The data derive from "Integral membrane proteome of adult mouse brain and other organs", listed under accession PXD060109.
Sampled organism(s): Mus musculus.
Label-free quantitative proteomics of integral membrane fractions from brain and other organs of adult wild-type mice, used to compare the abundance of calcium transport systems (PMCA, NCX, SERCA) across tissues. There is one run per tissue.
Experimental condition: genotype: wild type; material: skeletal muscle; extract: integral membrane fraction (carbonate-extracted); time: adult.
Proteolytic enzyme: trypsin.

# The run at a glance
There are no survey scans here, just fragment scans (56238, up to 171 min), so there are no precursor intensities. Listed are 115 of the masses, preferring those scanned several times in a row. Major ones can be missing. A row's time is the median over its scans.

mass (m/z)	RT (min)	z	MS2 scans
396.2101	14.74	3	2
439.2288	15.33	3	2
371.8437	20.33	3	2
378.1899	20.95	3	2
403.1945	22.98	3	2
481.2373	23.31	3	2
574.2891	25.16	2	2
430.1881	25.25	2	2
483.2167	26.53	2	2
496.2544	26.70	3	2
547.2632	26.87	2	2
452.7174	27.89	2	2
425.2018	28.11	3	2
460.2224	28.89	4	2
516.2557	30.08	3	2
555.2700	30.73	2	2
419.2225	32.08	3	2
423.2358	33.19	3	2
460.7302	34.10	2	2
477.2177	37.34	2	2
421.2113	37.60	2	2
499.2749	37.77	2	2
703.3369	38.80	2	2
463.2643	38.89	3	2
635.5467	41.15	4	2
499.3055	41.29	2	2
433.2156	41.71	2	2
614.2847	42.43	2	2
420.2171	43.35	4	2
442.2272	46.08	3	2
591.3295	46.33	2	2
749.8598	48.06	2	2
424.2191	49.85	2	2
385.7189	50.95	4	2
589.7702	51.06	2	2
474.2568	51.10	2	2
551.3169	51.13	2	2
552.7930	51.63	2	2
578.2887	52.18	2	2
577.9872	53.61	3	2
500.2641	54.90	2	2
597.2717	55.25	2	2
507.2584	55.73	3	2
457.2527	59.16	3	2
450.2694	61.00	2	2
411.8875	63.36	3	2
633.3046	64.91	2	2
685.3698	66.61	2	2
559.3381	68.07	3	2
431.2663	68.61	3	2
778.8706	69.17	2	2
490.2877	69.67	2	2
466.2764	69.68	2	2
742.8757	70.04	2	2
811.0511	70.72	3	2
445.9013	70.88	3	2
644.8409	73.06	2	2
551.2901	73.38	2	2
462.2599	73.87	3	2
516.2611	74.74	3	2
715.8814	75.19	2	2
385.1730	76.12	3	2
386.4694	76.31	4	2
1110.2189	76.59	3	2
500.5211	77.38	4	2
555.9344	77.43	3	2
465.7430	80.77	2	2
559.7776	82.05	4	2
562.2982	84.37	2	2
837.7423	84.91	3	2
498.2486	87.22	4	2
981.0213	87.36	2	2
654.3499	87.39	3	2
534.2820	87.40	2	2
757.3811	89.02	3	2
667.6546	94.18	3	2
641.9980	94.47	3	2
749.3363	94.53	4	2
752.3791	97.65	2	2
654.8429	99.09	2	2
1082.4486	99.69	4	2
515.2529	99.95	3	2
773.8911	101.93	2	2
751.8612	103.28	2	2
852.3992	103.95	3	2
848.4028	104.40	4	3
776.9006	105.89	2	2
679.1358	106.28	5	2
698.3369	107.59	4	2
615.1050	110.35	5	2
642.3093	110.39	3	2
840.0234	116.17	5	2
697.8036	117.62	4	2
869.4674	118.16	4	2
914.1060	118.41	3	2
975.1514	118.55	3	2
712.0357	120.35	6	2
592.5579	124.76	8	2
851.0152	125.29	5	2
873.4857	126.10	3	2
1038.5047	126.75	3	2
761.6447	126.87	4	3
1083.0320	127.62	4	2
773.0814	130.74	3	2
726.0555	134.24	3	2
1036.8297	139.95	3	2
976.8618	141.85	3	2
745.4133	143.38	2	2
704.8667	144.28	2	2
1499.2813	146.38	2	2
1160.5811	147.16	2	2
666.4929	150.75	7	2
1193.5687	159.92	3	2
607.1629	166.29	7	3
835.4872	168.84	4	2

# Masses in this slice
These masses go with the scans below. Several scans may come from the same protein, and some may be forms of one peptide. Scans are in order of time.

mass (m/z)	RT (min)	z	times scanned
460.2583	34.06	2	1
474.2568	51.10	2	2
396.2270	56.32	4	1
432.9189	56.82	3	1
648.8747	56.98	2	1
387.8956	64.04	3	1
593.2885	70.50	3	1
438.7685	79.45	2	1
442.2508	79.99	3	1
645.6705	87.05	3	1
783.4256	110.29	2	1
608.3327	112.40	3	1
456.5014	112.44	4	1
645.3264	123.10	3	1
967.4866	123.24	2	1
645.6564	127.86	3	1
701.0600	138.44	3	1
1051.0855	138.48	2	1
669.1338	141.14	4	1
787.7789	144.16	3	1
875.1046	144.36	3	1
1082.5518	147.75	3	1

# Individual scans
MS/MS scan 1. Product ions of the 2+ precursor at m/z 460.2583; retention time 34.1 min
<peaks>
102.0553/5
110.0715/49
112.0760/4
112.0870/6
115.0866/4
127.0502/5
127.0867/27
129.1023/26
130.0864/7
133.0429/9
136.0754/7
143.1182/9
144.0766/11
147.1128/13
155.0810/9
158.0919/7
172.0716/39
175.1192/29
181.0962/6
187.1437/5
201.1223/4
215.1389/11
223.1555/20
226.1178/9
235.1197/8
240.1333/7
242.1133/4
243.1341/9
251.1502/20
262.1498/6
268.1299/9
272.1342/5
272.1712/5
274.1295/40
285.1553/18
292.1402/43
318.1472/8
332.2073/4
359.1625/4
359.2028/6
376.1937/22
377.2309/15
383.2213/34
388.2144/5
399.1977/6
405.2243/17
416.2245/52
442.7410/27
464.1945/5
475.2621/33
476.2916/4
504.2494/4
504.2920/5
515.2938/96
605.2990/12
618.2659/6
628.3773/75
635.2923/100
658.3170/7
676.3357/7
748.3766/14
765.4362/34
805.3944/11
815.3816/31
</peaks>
Assignment: GPHLVGPSR
Confidence: 99%
Protein: Ryanodine receptor 1 (Ryr1, E9PZQ0)
Matched peaks: y1 +R at 175.12; y2 +S at 262.15; y3 +P at 359.20; y4 +G at 416.22; y5 +V at 515.29; y6 +L at 628.38; y7 +H at 765.44; y7^2 at 383.22; b2 +GP at 155.08; b3 +H at 292.14; b4 +L at 405.22; b5 +V at 504.29; y1-17 at 158.09; y4-17 at 399.20; b3-18 at 274.13; a2 at 127.09; a4 at 377.23; internal-HL-28 at 223.16; internal-PH at 235.12; internal-GPS at 242.11; internal-HL at 251.15; immonium H at 110.07; immonium R-17 at 112.09

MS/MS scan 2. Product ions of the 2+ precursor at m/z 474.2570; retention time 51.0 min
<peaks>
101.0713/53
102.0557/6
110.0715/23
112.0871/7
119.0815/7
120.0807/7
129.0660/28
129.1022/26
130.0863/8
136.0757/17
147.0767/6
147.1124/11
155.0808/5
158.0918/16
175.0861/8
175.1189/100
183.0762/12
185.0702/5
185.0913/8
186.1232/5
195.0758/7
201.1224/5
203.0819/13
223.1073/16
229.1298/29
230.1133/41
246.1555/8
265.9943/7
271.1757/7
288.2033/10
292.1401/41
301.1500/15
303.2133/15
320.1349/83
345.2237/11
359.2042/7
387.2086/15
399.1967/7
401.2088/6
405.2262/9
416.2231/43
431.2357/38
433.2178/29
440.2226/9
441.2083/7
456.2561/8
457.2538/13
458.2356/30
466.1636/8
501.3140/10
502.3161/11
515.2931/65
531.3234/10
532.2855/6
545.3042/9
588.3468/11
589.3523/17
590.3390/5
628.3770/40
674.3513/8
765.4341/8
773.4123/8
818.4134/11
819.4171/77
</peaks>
Compared with scan 1, the neutral mass is about 28.00 Da heavier. Shared peaks include scan 1's y1, y3, y4, y5, y6 and y7. Moved by the same mass: scan 1's b2 to 183.08, b3 to 320.13, b4 to 433.22, b5 to 532.29.
Assignment: [+27.9949]-GPHLVGPSR
Confidence: 90%
Protein: Ryanodine receptor 1 (Ryr1, E9PZQ0)
Matched peaks: y1 +R at 175.12; y3 +PS at 359.20; y4 +G at 416.22; y5 +V at 515.29; y6 +L at 628.38; y7 +H at 765.43; b2 +[+27.9949]-GP at 183.08; b3 +H at 320.13; b4 +L at 433.22; b5 +V at 532.29; y1-17 at 158.09; y4-17 at 399.20; a2 at 155.08; a3 at 292.14; a4 at 405.23; internal-PS at 185.09; immonium H at 110.07; immonium R-17 at 112.09

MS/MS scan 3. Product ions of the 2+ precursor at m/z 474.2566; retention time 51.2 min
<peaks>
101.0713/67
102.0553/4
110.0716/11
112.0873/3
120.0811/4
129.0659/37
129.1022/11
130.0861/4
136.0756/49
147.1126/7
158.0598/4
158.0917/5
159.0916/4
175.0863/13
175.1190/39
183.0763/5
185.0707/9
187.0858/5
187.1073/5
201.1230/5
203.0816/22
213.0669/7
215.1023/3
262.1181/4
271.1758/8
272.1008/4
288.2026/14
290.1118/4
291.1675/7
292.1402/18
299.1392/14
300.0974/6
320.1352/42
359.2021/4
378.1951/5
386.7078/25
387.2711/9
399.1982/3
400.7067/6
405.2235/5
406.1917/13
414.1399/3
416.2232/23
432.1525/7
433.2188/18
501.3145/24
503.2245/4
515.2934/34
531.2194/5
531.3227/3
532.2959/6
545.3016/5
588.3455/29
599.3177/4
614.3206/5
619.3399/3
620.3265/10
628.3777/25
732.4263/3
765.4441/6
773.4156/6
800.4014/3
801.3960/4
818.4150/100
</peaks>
Same precursor as scan 2 and at about the same time. Shared peaks include that scan's b2, b3, b4, y1, y3, y4, y5 and y6.
Assignment: [+27.9949]-GPHLVGPSR
Confidence: 85%
Protein: Ryanodine receptor 1 (Ryr1, E9PZQ0)
Matched peaks: y1 +R at 175.12; y3 +PS at 359.20; y4 +G at 416.22; y5 +V at 515.29; y6 +L at 628.38; b2 +[+27.9949]-GP at 183.08; b3 +H at 320.14; b4 +L at 433.22; y1-17 at 158.09; y4-17 at 399.20; b8-18^2 at 378.20; a3 at 292.14; a4 at 405.22; immonium H at 110.07; immonium R-17 at 112.09

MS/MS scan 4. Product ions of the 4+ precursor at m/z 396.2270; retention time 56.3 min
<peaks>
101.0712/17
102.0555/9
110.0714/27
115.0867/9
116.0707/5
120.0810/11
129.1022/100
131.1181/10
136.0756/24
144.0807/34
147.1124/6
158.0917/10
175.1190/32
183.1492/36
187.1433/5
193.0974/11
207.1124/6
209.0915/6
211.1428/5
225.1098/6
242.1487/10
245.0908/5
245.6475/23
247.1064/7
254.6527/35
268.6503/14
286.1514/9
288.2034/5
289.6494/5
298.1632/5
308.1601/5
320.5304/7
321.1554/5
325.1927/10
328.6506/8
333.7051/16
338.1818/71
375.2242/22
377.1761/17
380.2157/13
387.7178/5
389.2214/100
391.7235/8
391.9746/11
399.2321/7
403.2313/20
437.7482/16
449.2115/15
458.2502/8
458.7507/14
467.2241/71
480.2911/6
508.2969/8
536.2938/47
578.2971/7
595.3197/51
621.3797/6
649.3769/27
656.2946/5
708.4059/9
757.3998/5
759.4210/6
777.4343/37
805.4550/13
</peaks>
Assignment: ERLHLQPIKEYR
Confidence: 99%
Protein: Ryanodine receptor 1 (Ryr1, E9PZQ0)
Matched peaks: y1 +R at 175.12; y2 +Y at 338.18; y3 +E at 467.22; y4 +K at 595.32; y4^2 at 298.16; y5 +I at 708.41; y6 +P at 805.46; y6^2 at 403.23; b2 +ER at 286.15; b3 +L at 399.23; b4 +H at 536.29; b4^2 at 268.65; b5 +L at 649.38; b5^2 at 325.19; b6 +Q at 777.43; b6^2 at 389.22; b7^2 +P at 437.75; y1-17 at 158.09; y2-17 at 321.16; y3-18 at 449.21; y3-18^2 at 225.11; y4-17 at 578.30; y4-17^2 at 289.65; y7-17^2 at 458.75; b6-18 at 759.42; b6-18^2 at 380.22; a1 at 102.06; a4 at 508.30; a5 at 621.38; precursor-18^4 at 391.72; internal-PI-28 at 183.15; internal-PI at 211.14; internal-LQ at 242.15; immonium Q at 101.07; immonium H at 110.07; immonium Y at 136.08; precursor-18^4 iso1 at 391.97

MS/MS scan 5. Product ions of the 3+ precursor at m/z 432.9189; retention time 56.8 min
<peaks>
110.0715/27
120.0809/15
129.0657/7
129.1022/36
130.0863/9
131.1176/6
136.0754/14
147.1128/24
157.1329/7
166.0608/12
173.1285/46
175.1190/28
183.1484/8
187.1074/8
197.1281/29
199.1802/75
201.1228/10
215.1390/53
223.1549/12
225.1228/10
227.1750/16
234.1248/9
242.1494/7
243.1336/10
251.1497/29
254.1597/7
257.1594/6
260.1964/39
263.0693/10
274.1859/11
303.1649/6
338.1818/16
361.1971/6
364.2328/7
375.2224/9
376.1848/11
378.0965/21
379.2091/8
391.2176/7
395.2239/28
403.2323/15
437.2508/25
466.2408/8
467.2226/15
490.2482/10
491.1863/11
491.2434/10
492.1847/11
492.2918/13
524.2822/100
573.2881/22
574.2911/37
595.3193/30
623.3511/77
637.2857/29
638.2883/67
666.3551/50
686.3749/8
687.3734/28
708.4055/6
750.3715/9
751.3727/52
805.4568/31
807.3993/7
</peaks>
Relative to scan 4, the neutral mass is about 285.14 Da lighter. Shared peaks include scan 4's y1, y2, y3, y4, y5, y6 and y6^2. Shifted by that mass: scan 4's b4 to 251.15 (b2 here), b5 to 364.23 (b3 here), b6 to 492.29 (b4 here).
Assignment: LHLQPIKEYR
Confidence: 99%
Protein: Ryanodine receptor 1 (Ryr1, E9PZQ0)
Matched peaks: y1 +R at 175.12; y2 +Y at 338.18; y3 +E at 467.22; y4 +K at 595.32; y5 +I at 708.41; y6 +P at 805.46; y6^2 at 403.23; y9^3 +HLQ at 395.22; b2 +LH at 251.15; b3 +L at 364.23; b4 +Q at 492.29; a2 at 223.15; immonium H at 110.07; immonium Y at 136.08

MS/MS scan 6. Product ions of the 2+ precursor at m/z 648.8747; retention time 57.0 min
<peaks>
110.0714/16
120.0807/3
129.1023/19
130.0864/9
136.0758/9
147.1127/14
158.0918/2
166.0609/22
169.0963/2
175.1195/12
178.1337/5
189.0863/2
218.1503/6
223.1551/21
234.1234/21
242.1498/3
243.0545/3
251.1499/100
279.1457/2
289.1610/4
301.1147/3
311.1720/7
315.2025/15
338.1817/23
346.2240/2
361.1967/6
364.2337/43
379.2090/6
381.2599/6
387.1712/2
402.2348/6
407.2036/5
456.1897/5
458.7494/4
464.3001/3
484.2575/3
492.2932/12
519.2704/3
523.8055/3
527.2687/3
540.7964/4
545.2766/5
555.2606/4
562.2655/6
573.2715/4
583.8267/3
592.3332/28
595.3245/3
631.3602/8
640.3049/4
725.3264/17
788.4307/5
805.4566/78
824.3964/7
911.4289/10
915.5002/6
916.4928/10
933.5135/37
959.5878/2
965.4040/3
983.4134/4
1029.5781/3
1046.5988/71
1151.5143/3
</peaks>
The same neutral mass as scan 5, at another charge and at about the same time. The peaks in common include scan 5's b2, b3, b4, y1, y2, y4 and y6.
Assignment: LHLQPIKEYR
Confidence: 99%
Protein: Ryanodine receptor 1 (Ryr1, E9PZQ0)
Matched peaks: y1 +R at 175.12; y2 +Y at 338.18; y4 +KE at 595.32; y6 +PI at 805.46; y7 +Q at 933.51; y8 +L at 1046.60; y8^2 at 523.81; y9^2 +H at 592.33; b2 +LH at 251.15; b3 +L at 364.23; b4 +Q at 492.29; y1-17 at 158.09; y6-17 at 788.43; y7-18 at 915.50; y7-17 at 916.49; y7-17^2 at 458.75; y8-17 at 1029.58; b3-18 at 346.22; a2 at 223.16; a4 at 464.30; internal-LQ at 242.15; internal-HLQ at 379.21; immonium H at 110.07; immonium Y at 136.08

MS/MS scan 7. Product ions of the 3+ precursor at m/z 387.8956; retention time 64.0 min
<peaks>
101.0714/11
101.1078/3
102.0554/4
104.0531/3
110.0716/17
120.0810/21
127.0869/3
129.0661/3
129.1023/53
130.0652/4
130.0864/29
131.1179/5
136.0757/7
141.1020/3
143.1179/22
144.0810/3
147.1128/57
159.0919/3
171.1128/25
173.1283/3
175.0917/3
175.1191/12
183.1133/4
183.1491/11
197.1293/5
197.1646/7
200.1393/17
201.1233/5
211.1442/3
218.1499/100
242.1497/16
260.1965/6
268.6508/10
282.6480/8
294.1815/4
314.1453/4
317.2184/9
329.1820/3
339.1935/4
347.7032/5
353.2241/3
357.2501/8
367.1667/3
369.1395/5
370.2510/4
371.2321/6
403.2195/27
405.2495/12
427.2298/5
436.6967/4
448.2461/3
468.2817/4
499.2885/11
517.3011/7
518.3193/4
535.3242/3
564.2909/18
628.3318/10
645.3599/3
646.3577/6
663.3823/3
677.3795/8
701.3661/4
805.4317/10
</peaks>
Assignment: [+27.9949]-ERLHLQPIK
Confidence: 35%
Protein: Ryanodine receptor 1 (Ryr1, E9PZQ0), if the peptide is right
Matched peaks: y1 +K at 147.11; y2 +I at 260.20; y3 +P at 357.25; b2 +[+27.9949]-ER at 314.15; b3 +L at 427.23; b4 +H at 564.29; b4^2 at 282.65; b5 +L at 677.38; b5^2 at 339.19; b6 +Q at 805.43; b6^2 at 403.22; y1-18 at 129.10; y1-17 at 130.09; y4-17 at 468.28; immonium Q at 101.07; immonium K at 101.11; immonium E at 102.06; immonium H at 110.07

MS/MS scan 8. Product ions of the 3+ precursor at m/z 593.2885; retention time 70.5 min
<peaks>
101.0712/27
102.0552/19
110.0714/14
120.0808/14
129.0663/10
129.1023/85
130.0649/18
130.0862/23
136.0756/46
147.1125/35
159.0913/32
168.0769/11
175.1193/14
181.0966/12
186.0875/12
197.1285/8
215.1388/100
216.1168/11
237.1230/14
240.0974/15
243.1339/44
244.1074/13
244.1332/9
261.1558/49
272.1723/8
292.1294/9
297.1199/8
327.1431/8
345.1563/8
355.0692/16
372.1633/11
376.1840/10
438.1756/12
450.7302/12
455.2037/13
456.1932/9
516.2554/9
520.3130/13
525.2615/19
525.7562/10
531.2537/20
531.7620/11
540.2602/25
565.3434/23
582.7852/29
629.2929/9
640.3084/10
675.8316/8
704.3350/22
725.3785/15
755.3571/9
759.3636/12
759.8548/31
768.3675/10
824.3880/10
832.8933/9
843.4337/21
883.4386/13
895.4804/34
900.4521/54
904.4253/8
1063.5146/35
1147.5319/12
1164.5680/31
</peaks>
Assignment: IEQGWTYGPVRDDNK
Confidence: 99%
Protein: Ryanodine receptor 1 (Ryr1, E9PZQ0)
Matched peaks: y1 +K at 147.11; y2 +N at 261.16; y3 +D at 376.18; y7 at 843.43; y8 +G at 900.45; y8^2 at 450.73; y9 +Y at 1063.51; y10 +T at 1164.57; y10^2 at 582.79; y11^2 +W at 675.83; y12^2 +G at 704.34; y13^2 +Q at 768.37; y14^2 +E at 832.89; b2 +IE at 243.13; b13^2 at 759.36; y1-18 at 129.10; y1-17 at 130.09; y2-17 at 244.13; y5-18 at 629.29; y8-17 at 883.44; y10-17 at 1147.53; y13-17^2 at 759.85; a2 at 215.14; internal-QG at 186.09; internal-PV at 197.13; internal-GW at 244.11; internal-GWT-18 at 327.14; internal-GWT at 345.16; immonium Q at 101.07; immonium E at 102.06; immonium Y at 136.08; immonium W at 159.09

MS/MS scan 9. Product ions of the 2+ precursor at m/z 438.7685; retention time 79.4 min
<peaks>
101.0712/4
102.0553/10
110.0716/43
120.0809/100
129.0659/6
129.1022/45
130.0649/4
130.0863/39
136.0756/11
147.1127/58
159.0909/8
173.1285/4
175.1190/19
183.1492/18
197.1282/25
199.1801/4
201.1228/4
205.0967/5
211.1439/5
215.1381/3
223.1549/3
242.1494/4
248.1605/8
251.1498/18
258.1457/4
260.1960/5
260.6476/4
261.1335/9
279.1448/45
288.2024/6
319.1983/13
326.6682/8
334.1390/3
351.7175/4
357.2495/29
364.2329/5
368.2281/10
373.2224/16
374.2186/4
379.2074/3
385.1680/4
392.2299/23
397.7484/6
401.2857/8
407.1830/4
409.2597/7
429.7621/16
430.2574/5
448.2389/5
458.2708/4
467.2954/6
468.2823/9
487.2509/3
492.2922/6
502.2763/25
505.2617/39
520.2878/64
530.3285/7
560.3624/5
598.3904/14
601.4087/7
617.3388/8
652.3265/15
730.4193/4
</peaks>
Assignment: [+27.9949]-LHLQPIK
Confidence: 80%
Protein: Ryanodine receptor 1 (Ryr1, E9PZQ0), if the peptide is right
Matched peaks: y1 +K at 147.11; y2 +I at 260.20; y3 +P at 357.25; y5 +LQ at 598.39; y6^2 +H at 368.23; b2 +[+27.9949]-LH at 279.14; b3 +L at 392.23; b4 +Q at 520.29; b4^2 at 260.65; b5 +P at 617.34; b6 +I at 730.42; y1-18 at 129.10; y1-17 at 130.09; y4-18 at 467.30; y4-17 at 468.28; b2-18 at 261.13; b3-18 at 374.22; b4-18 at 502.28; a2 at 251.15; a3 at 364.23; a4 at 492.29; precursor-18^2 at 429.76; precursor-17^2 at 430.26; internal-PI-28 at 183.15; internal-PI at 211.14; internal-LQ at 242.15; internal-HLQ at 379.21; immonium Q at 101.07; immonium H at 110.07

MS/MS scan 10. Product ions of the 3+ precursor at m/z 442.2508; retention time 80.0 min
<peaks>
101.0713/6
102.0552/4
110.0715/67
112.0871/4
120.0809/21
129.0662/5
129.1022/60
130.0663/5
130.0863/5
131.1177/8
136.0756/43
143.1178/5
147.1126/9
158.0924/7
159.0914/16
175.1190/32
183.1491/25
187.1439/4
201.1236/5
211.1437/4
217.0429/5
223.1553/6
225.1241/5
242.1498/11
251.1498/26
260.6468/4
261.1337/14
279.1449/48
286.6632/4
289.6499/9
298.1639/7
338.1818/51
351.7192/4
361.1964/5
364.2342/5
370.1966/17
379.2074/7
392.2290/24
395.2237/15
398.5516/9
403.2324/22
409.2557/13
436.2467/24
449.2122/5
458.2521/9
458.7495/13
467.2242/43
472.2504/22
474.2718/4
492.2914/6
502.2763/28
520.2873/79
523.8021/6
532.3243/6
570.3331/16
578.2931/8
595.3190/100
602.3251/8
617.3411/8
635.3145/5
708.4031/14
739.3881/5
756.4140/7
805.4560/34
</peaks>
Against scan 5, the neutral mass is about 28.00 Da heavier. Shared peaks include that scan's y1, y2, y3, y4, y5, y6, y6^2 and y9^3. Moved by the same mass: scan 5's b2 to 279.14, b3 to 392.23, b4 to 520.29.
Assignment: [+27.9949]-LHLQPIKEYR
Confidence: 85%
Protein: Ryanodine receptor 1 (Ryr1, E9PZQ0)
Matched peaks: y1 +R at 175.12; y2 +Y at 338.18; y3 +E at 467.22; y4 +K at 595.32; y4^2 at 298.16; y5 +I at 708.40; y6 +P at 805.46; y6^2 at 403.23; y8^2 +LQ at 523.80; y9^3 +H at 395.22; b2 +[+27.9949]-LH at 279.14; b3 +L at 392.23; b4 +Q at 520.29; b4^2 at 260.65; b5 +P at 617.34; y1-17 at 158.09; y3-18 at 449.21; y4-17 at 578.29; y4-17^2 at 289.65; y7-18^2 at 458.25; y7-17^2 at 458.75; b2-18 at 261.13; b4-18 at 502.28; a2 at 251.15; a3 at 364.23; a4 at 492.29; precursor-18^3 at 436.25; internal-PI-28 at 183.15; internal-PI at 211.14; internal-LQ at 242.15; internal-HLQ at 379.21; immonium Q at 101.07; immonium E at 102.06; immonium H at 110.07; immonium R-17 at 112.09; immonium Y at 136.08

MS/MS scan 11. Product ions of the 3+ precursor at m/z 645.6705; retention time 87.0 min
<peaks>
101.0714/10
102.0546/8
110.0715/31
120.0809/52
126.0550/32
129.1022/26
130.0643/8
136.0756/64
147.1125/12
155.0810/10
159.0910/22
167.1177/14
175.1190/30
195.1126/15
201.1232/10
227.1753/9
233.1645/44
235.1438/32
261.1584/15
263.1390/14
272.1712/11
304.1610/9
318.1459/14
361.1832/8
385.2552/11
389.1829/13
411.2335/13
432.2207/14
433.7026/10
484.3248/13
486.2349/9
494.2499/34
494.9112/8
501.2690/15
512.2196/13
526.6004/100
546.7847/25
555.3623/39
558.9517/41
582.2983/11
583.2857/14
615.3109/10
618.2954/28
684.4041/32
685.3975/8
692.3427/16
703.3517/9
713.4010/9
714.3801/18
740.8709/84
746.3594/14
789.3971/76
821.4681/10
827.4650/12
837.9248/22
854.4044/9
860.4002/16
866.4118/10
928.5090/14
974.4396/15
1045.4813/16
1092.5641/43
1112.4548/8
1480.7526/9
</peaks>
Assignment: FLPPPGYAPC[+71.0371]HEAVLPR
Confidence: 75%
Protein: Ryanodine receptor 1 (Ryr1, E9PZQ0), if the peptide is right
Matched peaks: y1 +R at 175.12; y2 +P at 272.17; y3 +L at 385.26; y4 +V at 484.32; y5 +A at 555.36; y6 +E at 684.40; y7 +H at 821.47; y7^2 at 411.23; y9 +PC[+71.0371] at 1092.56; y9^2 at 546.78; y10^2 +A at 582.30; y12^2 +GY at 692.34; y13 +P at 1480.75; y13^2 at 740.87; y14^2 +P at 789.40; y14^3 at 526.60; y15^2 +P at 837.92; y15^3 at 558.95; b2 +FL at 261.16; a2 at 233.16; internal-PG at 155.08; internal-PP-28 at 167.12; internal-PP at 195.11; internal-PGY at 318.15; internal-PGYA at 389.18; internal-PPGYA at 486.23; internal-PPPGYA at 583.29; immonium E at 102.05; immonium H at 110.07; immonium F at 120.08; immonium Y at 136.08

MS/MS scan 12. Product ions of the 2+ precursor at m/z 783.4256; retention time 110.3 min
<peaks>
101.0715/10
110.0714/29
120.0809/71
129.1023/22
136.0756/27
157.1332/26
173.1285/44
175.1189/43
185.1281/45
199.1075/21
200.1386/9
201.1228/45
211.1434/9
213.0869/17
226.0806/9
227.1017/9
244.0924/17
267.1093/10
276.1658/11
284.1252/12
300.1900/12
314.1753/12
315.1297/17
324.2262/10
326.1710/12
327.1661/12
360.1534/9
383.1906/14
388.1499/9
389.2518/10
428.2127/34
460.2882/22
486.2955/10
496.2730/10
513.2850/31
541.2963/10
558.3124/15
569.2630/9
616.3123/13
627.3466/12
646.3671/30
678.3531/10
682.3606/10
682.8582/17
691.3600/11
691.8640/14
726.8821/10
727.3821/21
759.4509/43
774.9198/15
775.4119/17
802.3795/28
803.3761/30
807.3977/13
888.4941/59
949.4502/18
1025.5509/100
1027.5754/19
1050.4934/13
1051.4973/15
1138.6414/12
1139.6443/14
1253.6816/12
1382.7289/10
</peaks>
Assignment: LAENIHELWALTR
Confidence: 99%
Protein: Ryanodine receptor 1 (Ryr1, E9PZQ0)
Matched peaks: y1 +R at 175.12; y2 +T at 276.17; y3 +L at 389.25; y4 +A at 460.29; y5 +W at 646.37; y6 +L at 759.45; y7 +E at 888.49; y8 +H at 1025.55; y8^2 at 513.29; y9 +I at 1138.64; y11^2 +EN at 691.36; y12^2 +A at 726.88; b2 +LA at 185.13; b3 +E at 314.18; b4 +N at 428.21; b5 +I at 541.30; b6 +H at 678.35; b7 +E at 807.40; y11-18^2 at 682.36; y11-17^2 at 682.86; a2 at 157.13; precursor-17^2 at 774.92; internal-EN-18 at 226.08; internal-EN at 244.09; internal-HE at 267.11; internal-AEN at 315.13; immonium H at 110.07; y11^2 iso1 at 691.86; y9 iso1 at 1139.64

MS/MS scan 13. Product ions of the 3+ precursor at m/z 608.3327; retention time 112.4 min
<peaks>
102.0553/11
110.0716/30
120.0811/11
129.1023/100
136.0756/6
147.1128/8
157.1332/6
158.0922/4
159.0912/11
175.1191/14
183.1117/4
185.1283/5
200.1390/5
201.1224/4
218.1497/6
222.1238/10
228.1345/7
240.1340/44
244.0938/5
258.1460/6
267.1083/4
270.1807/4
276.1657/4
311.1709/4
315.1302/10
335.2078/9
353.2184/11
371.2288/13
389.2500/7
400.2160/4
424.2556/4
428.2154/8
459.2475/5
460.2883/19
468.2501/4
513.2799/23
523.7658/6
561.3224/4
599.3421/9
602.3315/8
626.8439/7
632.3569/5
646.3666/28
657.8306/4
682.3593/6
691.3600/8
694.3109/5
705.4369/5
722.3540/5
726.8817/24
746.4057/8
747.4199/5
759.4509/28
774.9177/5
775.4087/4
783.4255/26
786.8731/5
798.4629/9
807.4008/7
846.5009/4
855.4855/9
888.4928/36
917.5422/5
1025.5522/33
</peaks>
Compared with scan 12, this peptide measures about 257.14 Da heavier. The peaks in common include that scan's y4, y5, y6, y7, y8, y8^2, y11^2 and y12^2.
Assignment: EKLAENIHELWALTR
Confidence: 99%
Protein: Ryanodine receptor 1 (Ryr1, E9PZQ0)
Matched peaks: y1 +R at 175.12; y2 +T at 276.17; y3 +L at 389.25; y4 +A at 460.29; y5 +W at 646.37; y6 +L at 759.45; y7 +E at 888.49; y8 +H at 1025.55; y8^2 at 513.28; y10^2 +NI at 626.84; y11^2 +E at 691.36; y12^2 +A at 726.88; y13^2 +L at 783.43; b2 +EK at 258.15; b3 +L at 371.23; b8^2 at 468.25; b11^2 +ELW at 682.36; y1-17 at 158.09; y13-17^2 at 774.92; b2-18 at 240.13; b3-18 at 353.22; b4-18 at 424.26; b8-18^2 at 459.25; b9-18^2 at 523.77; a1 at 102.06; precursor-18^3 at 602.33; internal-LA-28 at 157.13; internal-LA at 185.13; internal-NI-28 at 200.14; internal-NI at 228.13; internal-EN at 244.09; internal-HE at 267.11; internal-AEN at 315.13; internal-LAEN at 428.22; immonium H at 110.07; immonium W at 159.09

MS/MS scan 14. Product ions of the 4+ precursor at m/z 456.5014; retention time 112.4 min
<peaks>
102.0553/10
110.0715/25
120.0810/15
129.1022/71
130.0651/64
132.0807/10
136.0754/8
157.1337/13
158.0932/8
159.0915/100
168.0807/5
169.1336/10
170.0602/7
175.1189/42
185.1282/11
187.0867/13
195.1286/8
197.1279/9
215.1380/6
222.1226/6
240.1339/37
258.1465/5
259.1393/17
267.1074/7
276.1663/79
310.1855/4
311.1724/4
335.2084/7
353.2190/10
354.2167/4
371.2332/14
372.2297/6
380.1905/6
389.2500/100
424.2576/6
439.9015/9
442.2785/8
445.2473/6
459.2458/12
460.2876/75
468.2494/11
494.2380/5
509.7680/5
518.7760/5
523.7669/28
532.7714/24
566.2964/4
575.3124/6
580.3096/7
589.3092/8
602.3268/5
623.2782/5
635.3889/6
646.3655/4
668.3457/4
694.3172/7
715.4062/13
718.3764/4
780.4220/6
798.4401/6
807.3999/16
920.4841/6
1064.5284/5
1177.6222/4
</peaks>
The same neutral mass as scan 13, at another charge and at about the same time. The peaks in common include scan 13's b2, b3, b8^2, y1, y2, y3, y4 and y5.
Assignment: EKLAENIHELWALTR
Confidence: 99%
Protein: Ryanodine receptor 1 (Ryr1, E9PZQ0)
Matched peaks: y1 +R at 175.12; y2 +T at 276.17; y3 +L at 389.25; y3^2 at 195.13; y4 +A at 460.29; y5 +W at 646.37; b2 +EK at 258.15; b3 +L at 371.23; b7 at 798.44; b8^2 +H at 468.25; b9 +E at 1064.53; b9^2 at 532.77; b10 +L at 1177.62; b10^2 at 589.31; y1-17 at 158.09; y2-17 at 259.14; y4-18 at 442.28; y12-17^2 at 718.38; b2-18 at 240.13; b3-18 at 353.22; b4-18 at 424.26; b7-18 at 780.42; b8-18^2 at 459.25; b9-18^2 at 523.77; b10-18^2 at 580.31; a1 at 102.06; internal-LA-28 at 157.13; internal-LA at 185.13; internal-LT-18 at 197.13; internal-LT at 215.14; internal-HE at 267.11; internal-IHE at 380.19; internal-ENIH at 494.24; immonium H at 110.07; immonium W at 159.09

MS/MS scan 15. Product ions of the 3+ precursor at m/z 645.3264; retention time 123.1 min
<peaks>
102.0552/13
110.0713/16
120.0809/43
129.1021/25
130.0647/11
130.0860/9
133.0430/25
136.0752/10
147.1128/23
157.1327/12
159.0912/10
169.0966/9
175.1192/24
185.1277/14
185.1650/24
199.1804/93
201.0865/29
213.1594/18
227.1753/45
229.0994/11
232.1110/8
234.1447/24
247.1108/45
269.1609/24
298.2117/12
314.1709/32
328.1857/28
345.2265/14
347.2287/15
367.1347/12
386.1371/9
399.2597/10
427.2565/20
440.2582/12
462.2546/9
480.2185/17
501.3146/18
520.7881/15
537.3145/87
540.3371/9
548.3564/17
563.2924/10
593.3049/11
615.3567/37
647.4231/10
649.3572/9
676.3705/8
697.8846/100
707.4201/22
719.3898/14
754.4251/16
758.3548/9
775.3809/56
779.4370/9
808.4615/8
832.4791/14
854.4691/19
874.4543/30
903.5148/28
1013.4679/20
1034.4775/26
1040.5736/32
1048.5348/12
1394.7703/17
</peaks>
Assignment: VLDVLC[+57.0215]SLC[+57.0215]VC[+57.0215]NGVAVR
Confidence: 99%
Protein: Ryanodine receptor 1 (Ryr1, E9PZQ0)
Matched peaks: y1 +R at 175.12; y3 +AV at 345.23; y5 +GV at 501.31; y6 +N at 615.36; y7 +C[+57.0215] at 775.38; y8 +V at 874.45; y9 +C[+57.0215] at 1034.48; b2 +VL at 213.16; b3 +D at 328.19; b4 +V at 427.26; b5 +L at 540.34; y7-17 at 758.35; a2 at 185.17; a4 at 399.26; immonium C(cam) at 133.04
Further peaks fit a co-eluting peptide: LLAELPASVHALTGVDLSK, charge 3, m/z 645.37; its peaks: y1 at 147.11; b2 at 227.18; y2 at 234.14; b3 at 298.21; y3 at 347.23; y4 at 462.25; y7 at 719.39; y8 at 832.48; y9 at 903.51; y10 at 1040.57; y14 at 1394.77

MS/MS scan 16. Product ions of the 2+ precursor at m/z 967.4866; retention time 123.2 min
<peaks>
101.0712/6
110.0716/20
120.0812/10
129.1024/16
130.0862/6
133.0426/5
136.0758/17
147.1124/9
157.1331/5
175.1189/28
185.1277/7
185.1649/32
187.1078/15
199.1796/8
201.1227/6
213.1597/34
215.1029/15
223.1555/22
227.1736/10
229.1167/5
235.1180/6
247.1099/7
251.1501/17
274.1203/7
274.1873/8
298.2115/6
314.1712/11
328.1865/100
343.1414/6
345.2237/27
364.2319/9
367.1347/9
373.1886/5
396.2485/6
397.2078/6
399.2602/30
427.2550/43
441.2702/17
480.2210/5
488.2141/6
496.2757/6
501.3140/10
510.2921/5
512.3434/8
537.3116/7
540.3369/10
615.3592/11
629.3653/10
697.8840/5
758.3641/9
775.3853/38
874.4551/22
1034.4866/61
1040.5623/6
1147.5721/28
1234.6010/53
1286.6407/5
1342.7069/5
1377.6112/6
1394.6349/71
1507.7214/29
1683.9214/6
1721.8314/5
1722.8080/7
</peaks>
Same neutral mass as scan 15, at another charge and at about the same time. Shared peaks include scan 15's b5, y1, y3, y5, y6, y7, y8 and y9.
Assignment: VLDVLC[+57.0215]SLC[+57.0215]VC[+57.0215]NGVAVR
Confidence: 99%
Protein: Ryanodine receptor 1 (Ryr1, E9PZQ0)
Matched peaks: y1 +R at 175.12; y2 +V at 274.19; y3 +A at 345.22; y5 +GV at 501.31; y6 +N at 615.36; y7 +C[+57.0215] at 775.39; y8 +V at 874.46; y9 +C[+57.0215] at 1034.49; y10 +L at 1147.57; y11 +S at 1234.60; y12 +C[+57.0215] at 1394.63; y13 +L at 1507.72; b2 +VL at 213.16; b3 +D at 328.19; b4 +V at 427.26; b5 +L at 540.34; y7-17 at 758.36; y12-17 at 1377.61; a2 at 185.16; a4 at 399.26; a5 at 512.34; internal-DV-28 at 187.11; internal-SL at 201.12; internal-DV at 215.10; internal-LD at 229.12; internal-LC[+57.0215] at 274.12; internal-VLC[+57.0215] at 373.19; internal-LDVL at 441.27; internal-DVLC[+57.0215] at 488.21; immonium C(cam) at 133.04

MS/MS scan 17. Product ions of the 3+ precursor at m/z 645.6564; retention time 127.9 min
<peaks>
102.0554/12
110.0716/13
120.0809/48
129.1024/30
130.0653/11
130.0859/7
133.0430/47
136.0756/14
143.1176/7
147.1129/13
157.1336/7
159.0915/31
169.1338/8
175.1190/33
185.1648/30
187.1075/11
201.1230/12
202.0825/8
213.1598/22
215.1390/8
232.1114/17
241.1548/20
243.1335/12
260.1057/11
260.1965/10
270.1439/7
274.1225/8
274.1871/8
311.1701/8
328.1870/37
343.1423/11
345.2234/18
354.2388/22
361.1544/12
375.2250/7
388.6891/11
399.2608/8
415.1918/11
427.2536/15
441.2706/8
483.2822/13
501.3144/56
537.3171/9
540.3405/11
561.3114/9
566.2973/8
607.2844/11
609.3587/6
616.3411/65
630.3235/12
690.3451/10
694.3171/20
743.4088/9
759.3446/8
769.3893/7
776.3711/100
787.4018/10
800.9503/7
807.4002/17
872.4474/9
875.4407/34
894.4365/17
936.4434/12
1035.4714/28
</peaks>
Relative to scan 16, this peptide measures about 0.99 Da heavier. Shared peaks include scan 16's b2, b3, b4, b5, y1, y2, y3 and y5. Shifted by that mass: scan 16's y6 to 616.34, y7 to 776.37, y8 to 875.44, y9 to 1035.47.
Assignment: VLDVLC[+57.0215]SLC[+57.0215]VC[+57.0215]N[+0.9840]GVAVR
Confidence: 99%
Protein: Ryanodine receptor 1 (Ryr1, E9PZQ0)
Matched peaks: y1 +R at 175.12; y2 +V at 274.19; y3 +A at 345.22; y5 +GV at 501.31; y6 +N[+0.9840] at 616.34; y7 +C[+57.0215] at 776.37; y7^2 at 388.69; y8 +V at 875.44; y9 +C[+57.0215] at 1035.47; b2 +VL at 213.16; b3 +D at 328.19; b4 +V at 427.25; b5 +L at 540.34; b7 +C[+57.0215]S at 787.40; y7-17 at 759.34; b7-18 at 769.39; a2 at 185.16; a4 at 399.26; internal-SL at 201.12; internal-C[+57.0215]V-28 at 232.11; internal-C[+57.0215]V at 260.11; internal-LC[+57.0215] at 274.12; internal-LC[+57.0215]S-18 at 343.14; internal-LC[+57.0215]S at 361.15; internal-LDVL at 441.27; immonium C(cam) at 133.04

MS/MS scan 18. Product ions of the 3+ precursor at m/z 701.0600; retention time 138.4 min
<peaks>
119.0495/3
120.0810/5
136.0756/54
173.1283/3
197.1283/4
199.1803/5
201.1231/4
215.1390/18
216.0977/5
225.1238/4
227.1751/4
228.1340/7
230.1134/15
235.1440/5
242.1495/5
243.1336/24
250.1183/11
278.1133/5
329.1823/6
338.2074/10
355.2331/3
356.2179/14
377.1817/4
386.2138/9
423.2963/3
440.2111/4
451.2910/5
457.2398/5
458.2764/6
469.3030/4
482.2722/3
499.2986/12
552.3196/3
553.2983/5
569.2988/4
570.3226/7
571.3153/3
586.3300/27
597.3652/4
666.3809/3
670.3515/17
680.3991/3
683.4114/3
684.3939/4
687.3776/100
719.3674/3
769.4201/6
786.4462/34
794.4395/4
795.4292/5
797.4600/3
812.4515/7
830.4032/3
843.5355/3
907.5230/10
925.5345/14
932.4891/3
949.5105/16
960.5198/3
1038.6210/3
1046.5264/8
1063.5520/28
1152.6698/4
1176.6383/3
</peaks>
Assignment: ELLLQTNLINYVTSIRPN
Confidence: 99%
Protein: Ryanodine receptor 1 (Ryr1, E9PZQ0)
Matched peaks: y2 +PN at 230.11; y3 +R at 386.21; y4 +I at 499.30; y5 +S at 586.33; y6 +T at 687.38; y7 +V at 786.45; y8 +Y at 949.51; y9 +N at 1063.55; y10 +I at 1176.64; b2 +EL at 243.13; b3 +L at 356.22; b4 +L at 469.30; b5 +Q at 597.37; b7 +TN at 812.45; b8 +L at 925.53; b9 +I at 1038.62; b10 +N at 1152.67; y4-17 at 482.27; y5-17 at 569.30; y6-17 at 670.35; y7-17 at 769.42; y8-17 at 932.49; y9-17 at 1046.53; b2-18 at 225.12; b3-18 at 338.21; b4-18 at 451.29; b6-18 at 680.40; b7-18 at 794.44; b7-17 at 795.43; b8-18 at 907.52; a2 at 215.14; internal-VT-28 at 173.13; internal-LL-28 at 199.18; internal-VT at 201.12; internal-TN at 216.10; internal-LL at 227.18; internal-NL at 228.13; internal-LQ at 242.15; internal-NY-28 at 250.12; internal-NY at 278.11; internal-TNL at 329.18; internal-LLQ at 355.23; internal-NYV at 377.18; internal-LQTN at 457.24; immonium Y at 136.08

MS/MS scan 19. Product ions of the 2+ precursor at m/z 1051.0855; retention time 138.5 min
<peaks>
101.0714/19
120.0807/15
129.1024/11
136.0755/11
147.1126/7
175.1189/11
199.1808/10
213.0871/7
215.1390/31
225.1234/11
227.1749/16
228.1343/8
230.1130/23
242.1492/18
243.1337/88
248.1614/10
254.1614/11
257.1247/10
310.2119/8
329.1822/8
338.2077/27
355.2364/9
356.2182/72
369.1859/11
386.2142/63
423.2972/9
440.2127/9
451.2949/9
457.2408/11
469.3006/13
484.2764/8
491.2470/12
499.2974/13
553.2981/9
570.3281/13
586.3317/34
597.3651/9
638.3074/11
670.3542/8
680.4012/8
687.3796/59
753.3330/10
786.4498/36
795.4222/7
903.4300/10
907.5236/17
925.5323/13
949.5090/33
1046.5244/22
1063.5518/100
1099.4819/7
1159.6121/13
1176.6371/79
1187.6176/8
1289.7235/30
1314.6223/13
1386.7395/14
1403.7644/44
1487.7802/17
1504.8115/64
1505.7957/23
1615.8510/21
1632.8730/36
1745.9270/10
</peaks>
The same neutral mass as scan 18, at another charge and at about the same time. Recurring here: scan 18's y3, y4, y5, y6, y7, y8, y9 and y10.
Assignment: ELLLQTNLINYVTSIRPN
Confidence: 99%
Protein: Ryanodine receptor 1 (Ryr1, E9PZQ0)
Matched peaks: y2 +PN at 230.11; y3 +R at 386.21; y4 +I at 499.30; y5 +S at 586.33; y6 +T at 687.38; y7 +V at 786.45; y8 +Y at 949.51; y9 +N at 1063.55; y10 +I at 1176.64; y11 +L at 1289.72; y12 +N at 1403.76; y13 +T at 1504.81; y14 +Q at 1632.87; b2 +EL at 243.13; b3 +L at 356.22; b4 +L at 469.30; b5 +Q at 597.37; b8 +TNL at 925.53; y2-17 at 213.09; y3-17 at 369.19; y6-17 at 670.35; y9-17 at 1046.52; y10-17 at 1159.61; y12-17 at 1386.74; y13-17 at 1487.78; y14-17 at 1615.85; b2-18 at 225.12; b3-18 at 338.21; b4-18 at 451.29; b6-18 at 680.40; b7-17 at 795.42; b8-18 at 907.52; a2 at 215.14; internal-LL-28 at 199.18; internal-LL at 227.17; internal-NL at 228.13; internal-LQ at 242.15; internal-RP at 254.16; internal-TNL at 329.18; internal-LLQ at 355.24; internal-LQTN at 457.24; immonium Q at 101.07; immonium Y at 136.08

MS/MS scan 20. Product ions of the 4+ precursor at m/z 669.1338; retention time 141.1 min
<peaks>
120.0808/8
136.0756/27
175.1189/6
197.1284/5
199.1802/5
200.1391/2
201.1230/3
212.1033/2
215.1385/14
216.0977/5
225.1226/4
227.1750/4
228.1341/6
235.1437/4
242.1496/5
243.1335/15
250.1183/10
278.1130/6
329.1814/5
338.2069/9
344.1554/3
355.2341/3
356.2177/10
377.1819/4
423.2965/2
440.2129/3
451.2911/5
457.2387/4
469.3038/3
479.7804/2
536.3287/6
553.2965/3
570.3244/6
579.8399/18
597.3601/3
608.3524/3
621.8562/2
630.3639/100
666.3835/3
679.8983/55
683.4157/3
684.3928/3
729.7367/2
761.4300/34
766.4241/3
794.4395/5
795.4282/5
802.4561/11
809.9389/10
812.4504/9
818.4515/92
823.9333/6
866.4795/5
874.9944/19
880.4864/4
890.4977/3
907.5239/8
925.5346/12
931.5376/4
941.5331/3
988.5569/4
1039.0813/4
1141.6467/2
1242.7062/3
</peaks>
Relative to scan 18, this peptide measures about 572.35 Da heavier. Recurring here: that scan's b2, b3, b4, b5, b7 and b8. Moved by the same mass: scan 18's y2 to 802.46 (y7 here).
Assignment: ELLLQTNLINYVTSIRPNIFVGR
Confidence: 99%
Protein: Ryanodine receptor 1 (Ryr1, E9PZQ0)
Matched peaks: y1 +R at 175.12; y7 at 802.46; y8^2 +R at 479.78; y9^2 +I at 536.33; y10^2 +S at 579.84; y11^2 +T at 630.36; y12^2 +V at 679.90; y13^2 +Y at 761.43; y14^2 +N at 818.45; y15^2 +I at 874.99; y16^2 +L at 931.54; y17^2 +N at 988.56; y18^2 +T at 1039.08; b2 +EL at 243.13; b3 +L at 356.22; b4 +L at 469.30; b5 +Q at 597.36; b7 +TN at 812.45; b8 +L at 925.53; y8-17 at 941.53; y10-17 at 1141.65; y11-17^2 at 621.86; y14-17^2 at 809.94; y15-17^2 at 866.48; b2-18 at 225.12; b3-18 at 338.21; b4-18 at 451.29; b7-18 at 794.44; b7-17 at 795.43; b8-18 at 907.52; a2 at 215.14; internal-LL-28 at 199.18; internal-NL-28 at 200.14; internal-VT at 201.12; internal-PN at 212.10; internal-TN at 216.10; internal-LL at 227.18; internal-NL at 228.13; internal-LQ at 242.15; internal-NY-28 at 250.12; internal-NY at 278.11; internal-TNL at 329.18; internal-QTN at 344.16; internal-LLQ at 355.23; internal-NYV at 377.18; internal-LQTN at 457.24; immonium F at 120.08; immonium Y at 136.08

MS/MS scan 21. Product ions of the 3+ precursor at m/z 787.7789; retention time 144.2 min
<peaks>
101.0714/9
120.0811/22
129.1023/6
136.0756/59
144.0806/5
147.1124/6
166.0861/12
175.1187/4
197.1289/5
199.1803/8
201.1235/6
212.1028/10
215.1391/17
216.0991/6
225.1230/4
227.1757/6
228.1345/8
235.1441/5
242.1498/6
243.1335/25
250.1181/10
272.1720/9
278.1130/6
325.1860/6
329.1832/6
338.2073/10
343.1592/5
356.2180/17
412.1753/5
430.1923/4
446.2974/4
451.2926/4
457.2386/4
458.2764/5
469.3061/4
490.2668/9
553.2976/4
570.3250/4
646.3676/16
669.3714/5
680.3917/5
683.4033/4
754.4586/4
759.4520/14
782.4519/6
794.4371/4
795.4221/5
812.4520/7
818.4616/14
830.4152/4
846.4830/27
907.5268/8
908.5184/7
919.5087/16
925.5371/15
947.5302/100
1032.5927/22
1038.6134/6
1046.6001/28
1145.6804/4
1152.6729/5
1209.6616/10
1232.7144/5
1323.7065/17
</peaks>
Against scan 18, the neutral mass is about 260.16 Da heavier. Shared peaks include scan 18's b2, b3, b4, b7, b8, b9 and b10. Moved by the same mass: that scan's y2 to 490.27 (y4 here), y3 to 646.37 (y5 here), y4 to 759.45 (y6 here), y5 to 846.48 (y7 here), y6 to 947.53 (y8 here).
Assignment: ELLLQTNLINYVTSIRPNIF
Confidence: 99%
Protein: Ryanodine receptor 1 (Ryr1, E9PZQ0)
Matched peaks: y1 +F at 166.09; y4 +PNI at 490.27; y5 +R at 646.37; y6 +I at 759.45; y7 +S at 846.48; y8 +T at 947.53; y9 +V at 1046.60; y10 +Y at 1209.66; y11 +N at 1323.71; y17^3 at 669.37; b2 +EL at 243.13; b3 +L at 356.22; b4 +L at 469.31; b7 +QTN at 812.45; b8 +L at 925.54; b9 +I at 1038.61; b10 +N at 1152.67; b2-18 at 225.12; b3-18 at 338.21; b4-18 at 451.29; b6-18 at 680.39; b7-18 at 794.44; b7-17 at 795.42; b8-18 at 907.53; a2 at 215.14; internal-LL-28 at 199.18; internal-VT at 201.12; internal-PN at 212.10; internal-TN at 216.10; internal-LL at 227.18; internal-NL at 228.13; internal-LQ at 242.15; internal-NY-28 at 250.12; internal-NY at 278.11; internal-PNI at 325.19; internal-TNL at 329.18; internal-LQTN at 457.24; immonium Q at 101.07; immonium F at 120.08; immonium Y at 136.08

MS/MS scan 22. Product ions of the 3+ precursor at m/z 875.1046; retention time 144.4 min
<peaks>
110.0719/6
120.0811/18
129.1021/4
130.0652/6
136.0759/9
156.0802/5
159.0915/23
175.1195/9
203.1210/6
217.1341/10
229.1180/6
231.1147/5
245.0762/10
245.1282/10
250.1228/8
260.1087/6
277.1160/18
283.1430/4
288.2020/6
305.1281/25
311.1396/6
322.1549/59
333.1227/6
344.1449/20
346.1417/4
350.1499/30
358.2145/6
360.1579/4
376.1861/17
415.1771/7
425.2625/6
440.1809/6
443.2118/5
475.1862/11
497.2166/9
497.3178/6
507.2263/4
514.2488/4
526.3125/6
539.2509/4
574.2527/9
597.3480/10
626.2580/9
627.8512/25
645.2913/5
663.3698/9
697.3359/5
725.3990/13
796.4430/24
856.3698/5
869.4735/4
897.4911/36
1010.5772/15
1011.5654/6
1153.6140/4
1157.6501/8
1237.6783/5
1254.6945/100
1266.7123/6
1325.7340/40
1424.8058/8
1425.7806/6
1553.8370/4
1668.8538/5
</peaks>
Assignment: WYFEVMVDEVAPFLTAQATHLR
Confidence: 99%
Protein: Ryanodine receptor 1 (Ryr1, E9PZQ0)
Matched peaks: y1 +R at 175.12; y2 +L at 288.20; y3 +H at 425.26; y4 +T at 526.31; y5 +A at 597.35; y6 +Q at 725.40; y7 +A at 796.44; y8 +T at 897.49; y9 +L at 1010.58; y10 +F at 1157.65; y11 +P at 1254.69; y11^2 at 627.85; y12 +A at 1325.73; y12^2 at 663.37; y13 +V at 1424.81; y14 +E at 1553.84; y15 +D at 1668.85; b2 +WY at 350.15; b3 +F at 497.22; b4 +E at 626.26; b6 +VM at 856.37; y11-17 at 1237.68; a2 at 322.15; internal-VM-28 at 203.12; internal-PF-28 at 217.13; internal-EV at 229.12; internal-VM at 231.11; internal-DE at 245.08; internal-PF at 245.13; internal-FE at 277.12; internal-YF-28 at 283.14; internal-YF at 311.14; internal-VDE at 344.14; internal-MVD at 346.14; internal-PFL at 358.21; internal-EVM at 360.16; internal-FEV at 376.19; internal-YFE at 440.18; internal-VDEV at 443.21; internal-MVDE at 475.19; internal-FEVM at 507.23; internal-YFEV at 539.25; immonium H at 110.07; immonium F at 120.08; immonium Y at 136.08; immonium W at 159.09

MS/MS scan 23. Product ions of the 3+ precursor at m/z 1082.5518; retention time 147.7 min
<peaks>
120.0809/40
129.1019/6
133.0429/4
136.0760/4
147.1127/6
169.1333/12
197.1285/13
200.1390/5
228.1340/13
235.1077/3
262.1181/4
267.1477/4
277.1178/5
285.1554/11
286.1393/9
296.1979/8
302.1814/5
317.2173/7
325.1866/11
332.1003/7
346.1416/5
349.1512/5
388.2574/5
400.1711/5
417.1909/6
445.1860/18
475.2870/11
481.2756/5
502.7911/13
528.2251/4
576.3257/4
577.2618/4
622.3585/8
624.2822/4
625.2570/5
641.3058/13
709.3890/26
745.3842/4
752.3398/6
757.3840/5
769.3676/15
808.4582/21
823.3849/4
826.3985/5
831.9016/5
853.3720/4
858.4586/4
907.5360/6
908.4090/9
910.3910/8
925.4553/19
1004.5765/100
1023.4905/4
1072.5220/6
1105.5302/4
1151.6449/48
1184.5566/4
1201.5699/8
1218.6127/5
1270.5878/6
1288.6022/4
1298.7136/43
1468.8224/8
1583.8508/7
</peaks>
Assignment: INGC[+57.0215]PVQGVFESFNLDGLFFPVVSFSAGIK
Confidence: 99%
Protein: Ryanodine receptor 1 (Ryr1, E9PZQ0)
Matched peaks: y1 +K at 147.11; y3 +GI at 317.22; y4 +A at 388.26; y5 +S at 475.29; y6 +F at 622.36; y7 +S at 709.39; y8 +V at 808.46; y9 +V at 907.54; y10 +P at 1004.58; y10^2 at 502.79; y11 +F at 1151.64; y11^2 at 576.33; y12 +F at 1298.71; y14 +GL at 1468.82; y15 +D at 1583.85; b2 +IN at 228.13; b3 +G at 285.16; b4 +C[+57.0215] at 445.19; b6 +PV at 641.31; b7 +Q at 769.37; b8 +G at 826.40; b9 +V at 925.46; b10 +F at 1072.52; b11 +E at 1201.57; b12 +S at 1288.60; y1-18 at 129.10; b3-18 at 267.15; b6-17 at 624.28; b7-17 at 752.34; b12-18 at 1270.59; a2 at 200.14; a4 at 417.19; internal-PV-28 at 169.13; internal-PV at 197.13; internal-SF at 235.11; internal-FN at 262.12; internal-FE at 277.12; internal-LDG at 286.14; internal-PVV at 296.20; internal-PVQ at 325.19; internal-NGC[+57.0215] at 332.10; internal-SFN at 349.15; internal-PVQGV at 481.28; immonium F at 120.08; immonium C(cam) at 133.04

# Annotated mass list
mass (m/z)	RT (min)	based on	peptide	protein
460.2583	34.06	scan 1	GPHLVGPSR	Ryr1
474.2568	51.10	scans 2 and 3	[+27.9949]-GPHLVGPSR	Ryr1
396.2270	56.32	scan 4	ERLHLQPIKEYR	Ryr1
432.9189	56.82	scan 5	LHLQPIKEYR	Ryr1
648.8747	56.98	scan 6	LHLQPIKEYR	Ryr1
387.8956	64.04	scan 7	[+27.9949]-ERLHLQPIK (only a guess)	Ryr1, if the peptide is right
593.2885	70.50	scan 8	IEQGWTYGPVRDDNK	Ryr1
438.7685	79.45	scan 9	[+27.9949]-LHLQPIK (uncertain)	Ryr1, if the peptide is right
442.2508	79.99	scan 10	[+27.9949]-LHLQPIKEYR	Ryr1
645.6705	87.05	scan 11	FLPPPGYAPC[+71.0371]HEAVLPR (uncertain)	Ryr1, if the peptide is right
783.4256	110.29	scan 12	LAENIHELWALTR	Ryr1
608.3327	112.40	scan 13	EKLAENIHELWALTR	Ryr1
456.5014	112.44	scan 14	EKLAENIHELWALTR	Ryr1
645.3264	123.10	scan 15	VLDVLC[+57.0215]SLC[+57.0215]VC[+57.0215]NGVAVR	Ryr1
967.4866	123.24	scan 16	VLDVLC[+57.0215]SLC[+57.0215]VC[+57.0215]NGVAVR	Ryr1
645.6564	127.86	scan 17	VLDVLC[+57.0215]SLC[+57.0215]VC[+57.0215]N[+0.9840]GVAVR	Ryr1
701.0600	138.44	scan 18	ELLLQTNLINYVTSIRPN	Ryr1
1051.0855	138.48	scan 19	ELLLQTNLINYVTSIRPN	Ryr1
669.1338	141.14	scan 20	ELLLQTNLINYVTSIRPNIFVGR	Ryr1
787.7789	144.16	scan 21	ELLLQTNLINYVTSIRPNIF	Ryr1
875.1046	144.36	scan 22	WYFEVMVDEVAPFLTAQATHLR	Ryr1
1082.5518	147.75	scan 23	INGC[+57.0215]PVQGVFESFNLDGLFFPVVSFSAGIK	Ryr1

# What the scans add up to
- Scans 1, 2, 3, 4, 5, 6, 8, 10, 12, 13, 14, 15, 16, 17, 18, 19, 20, 21, 22 and 23: 12 peptides of Ryanodine receptor 1 (Ryr1, E9PZQ0). These scans cover residues 600-616, 631-653, 663-684, 760-789, 820-831, 837-845 and 873-902 of its 5035 residues. Scans 7, 9 and 11 may belong here too.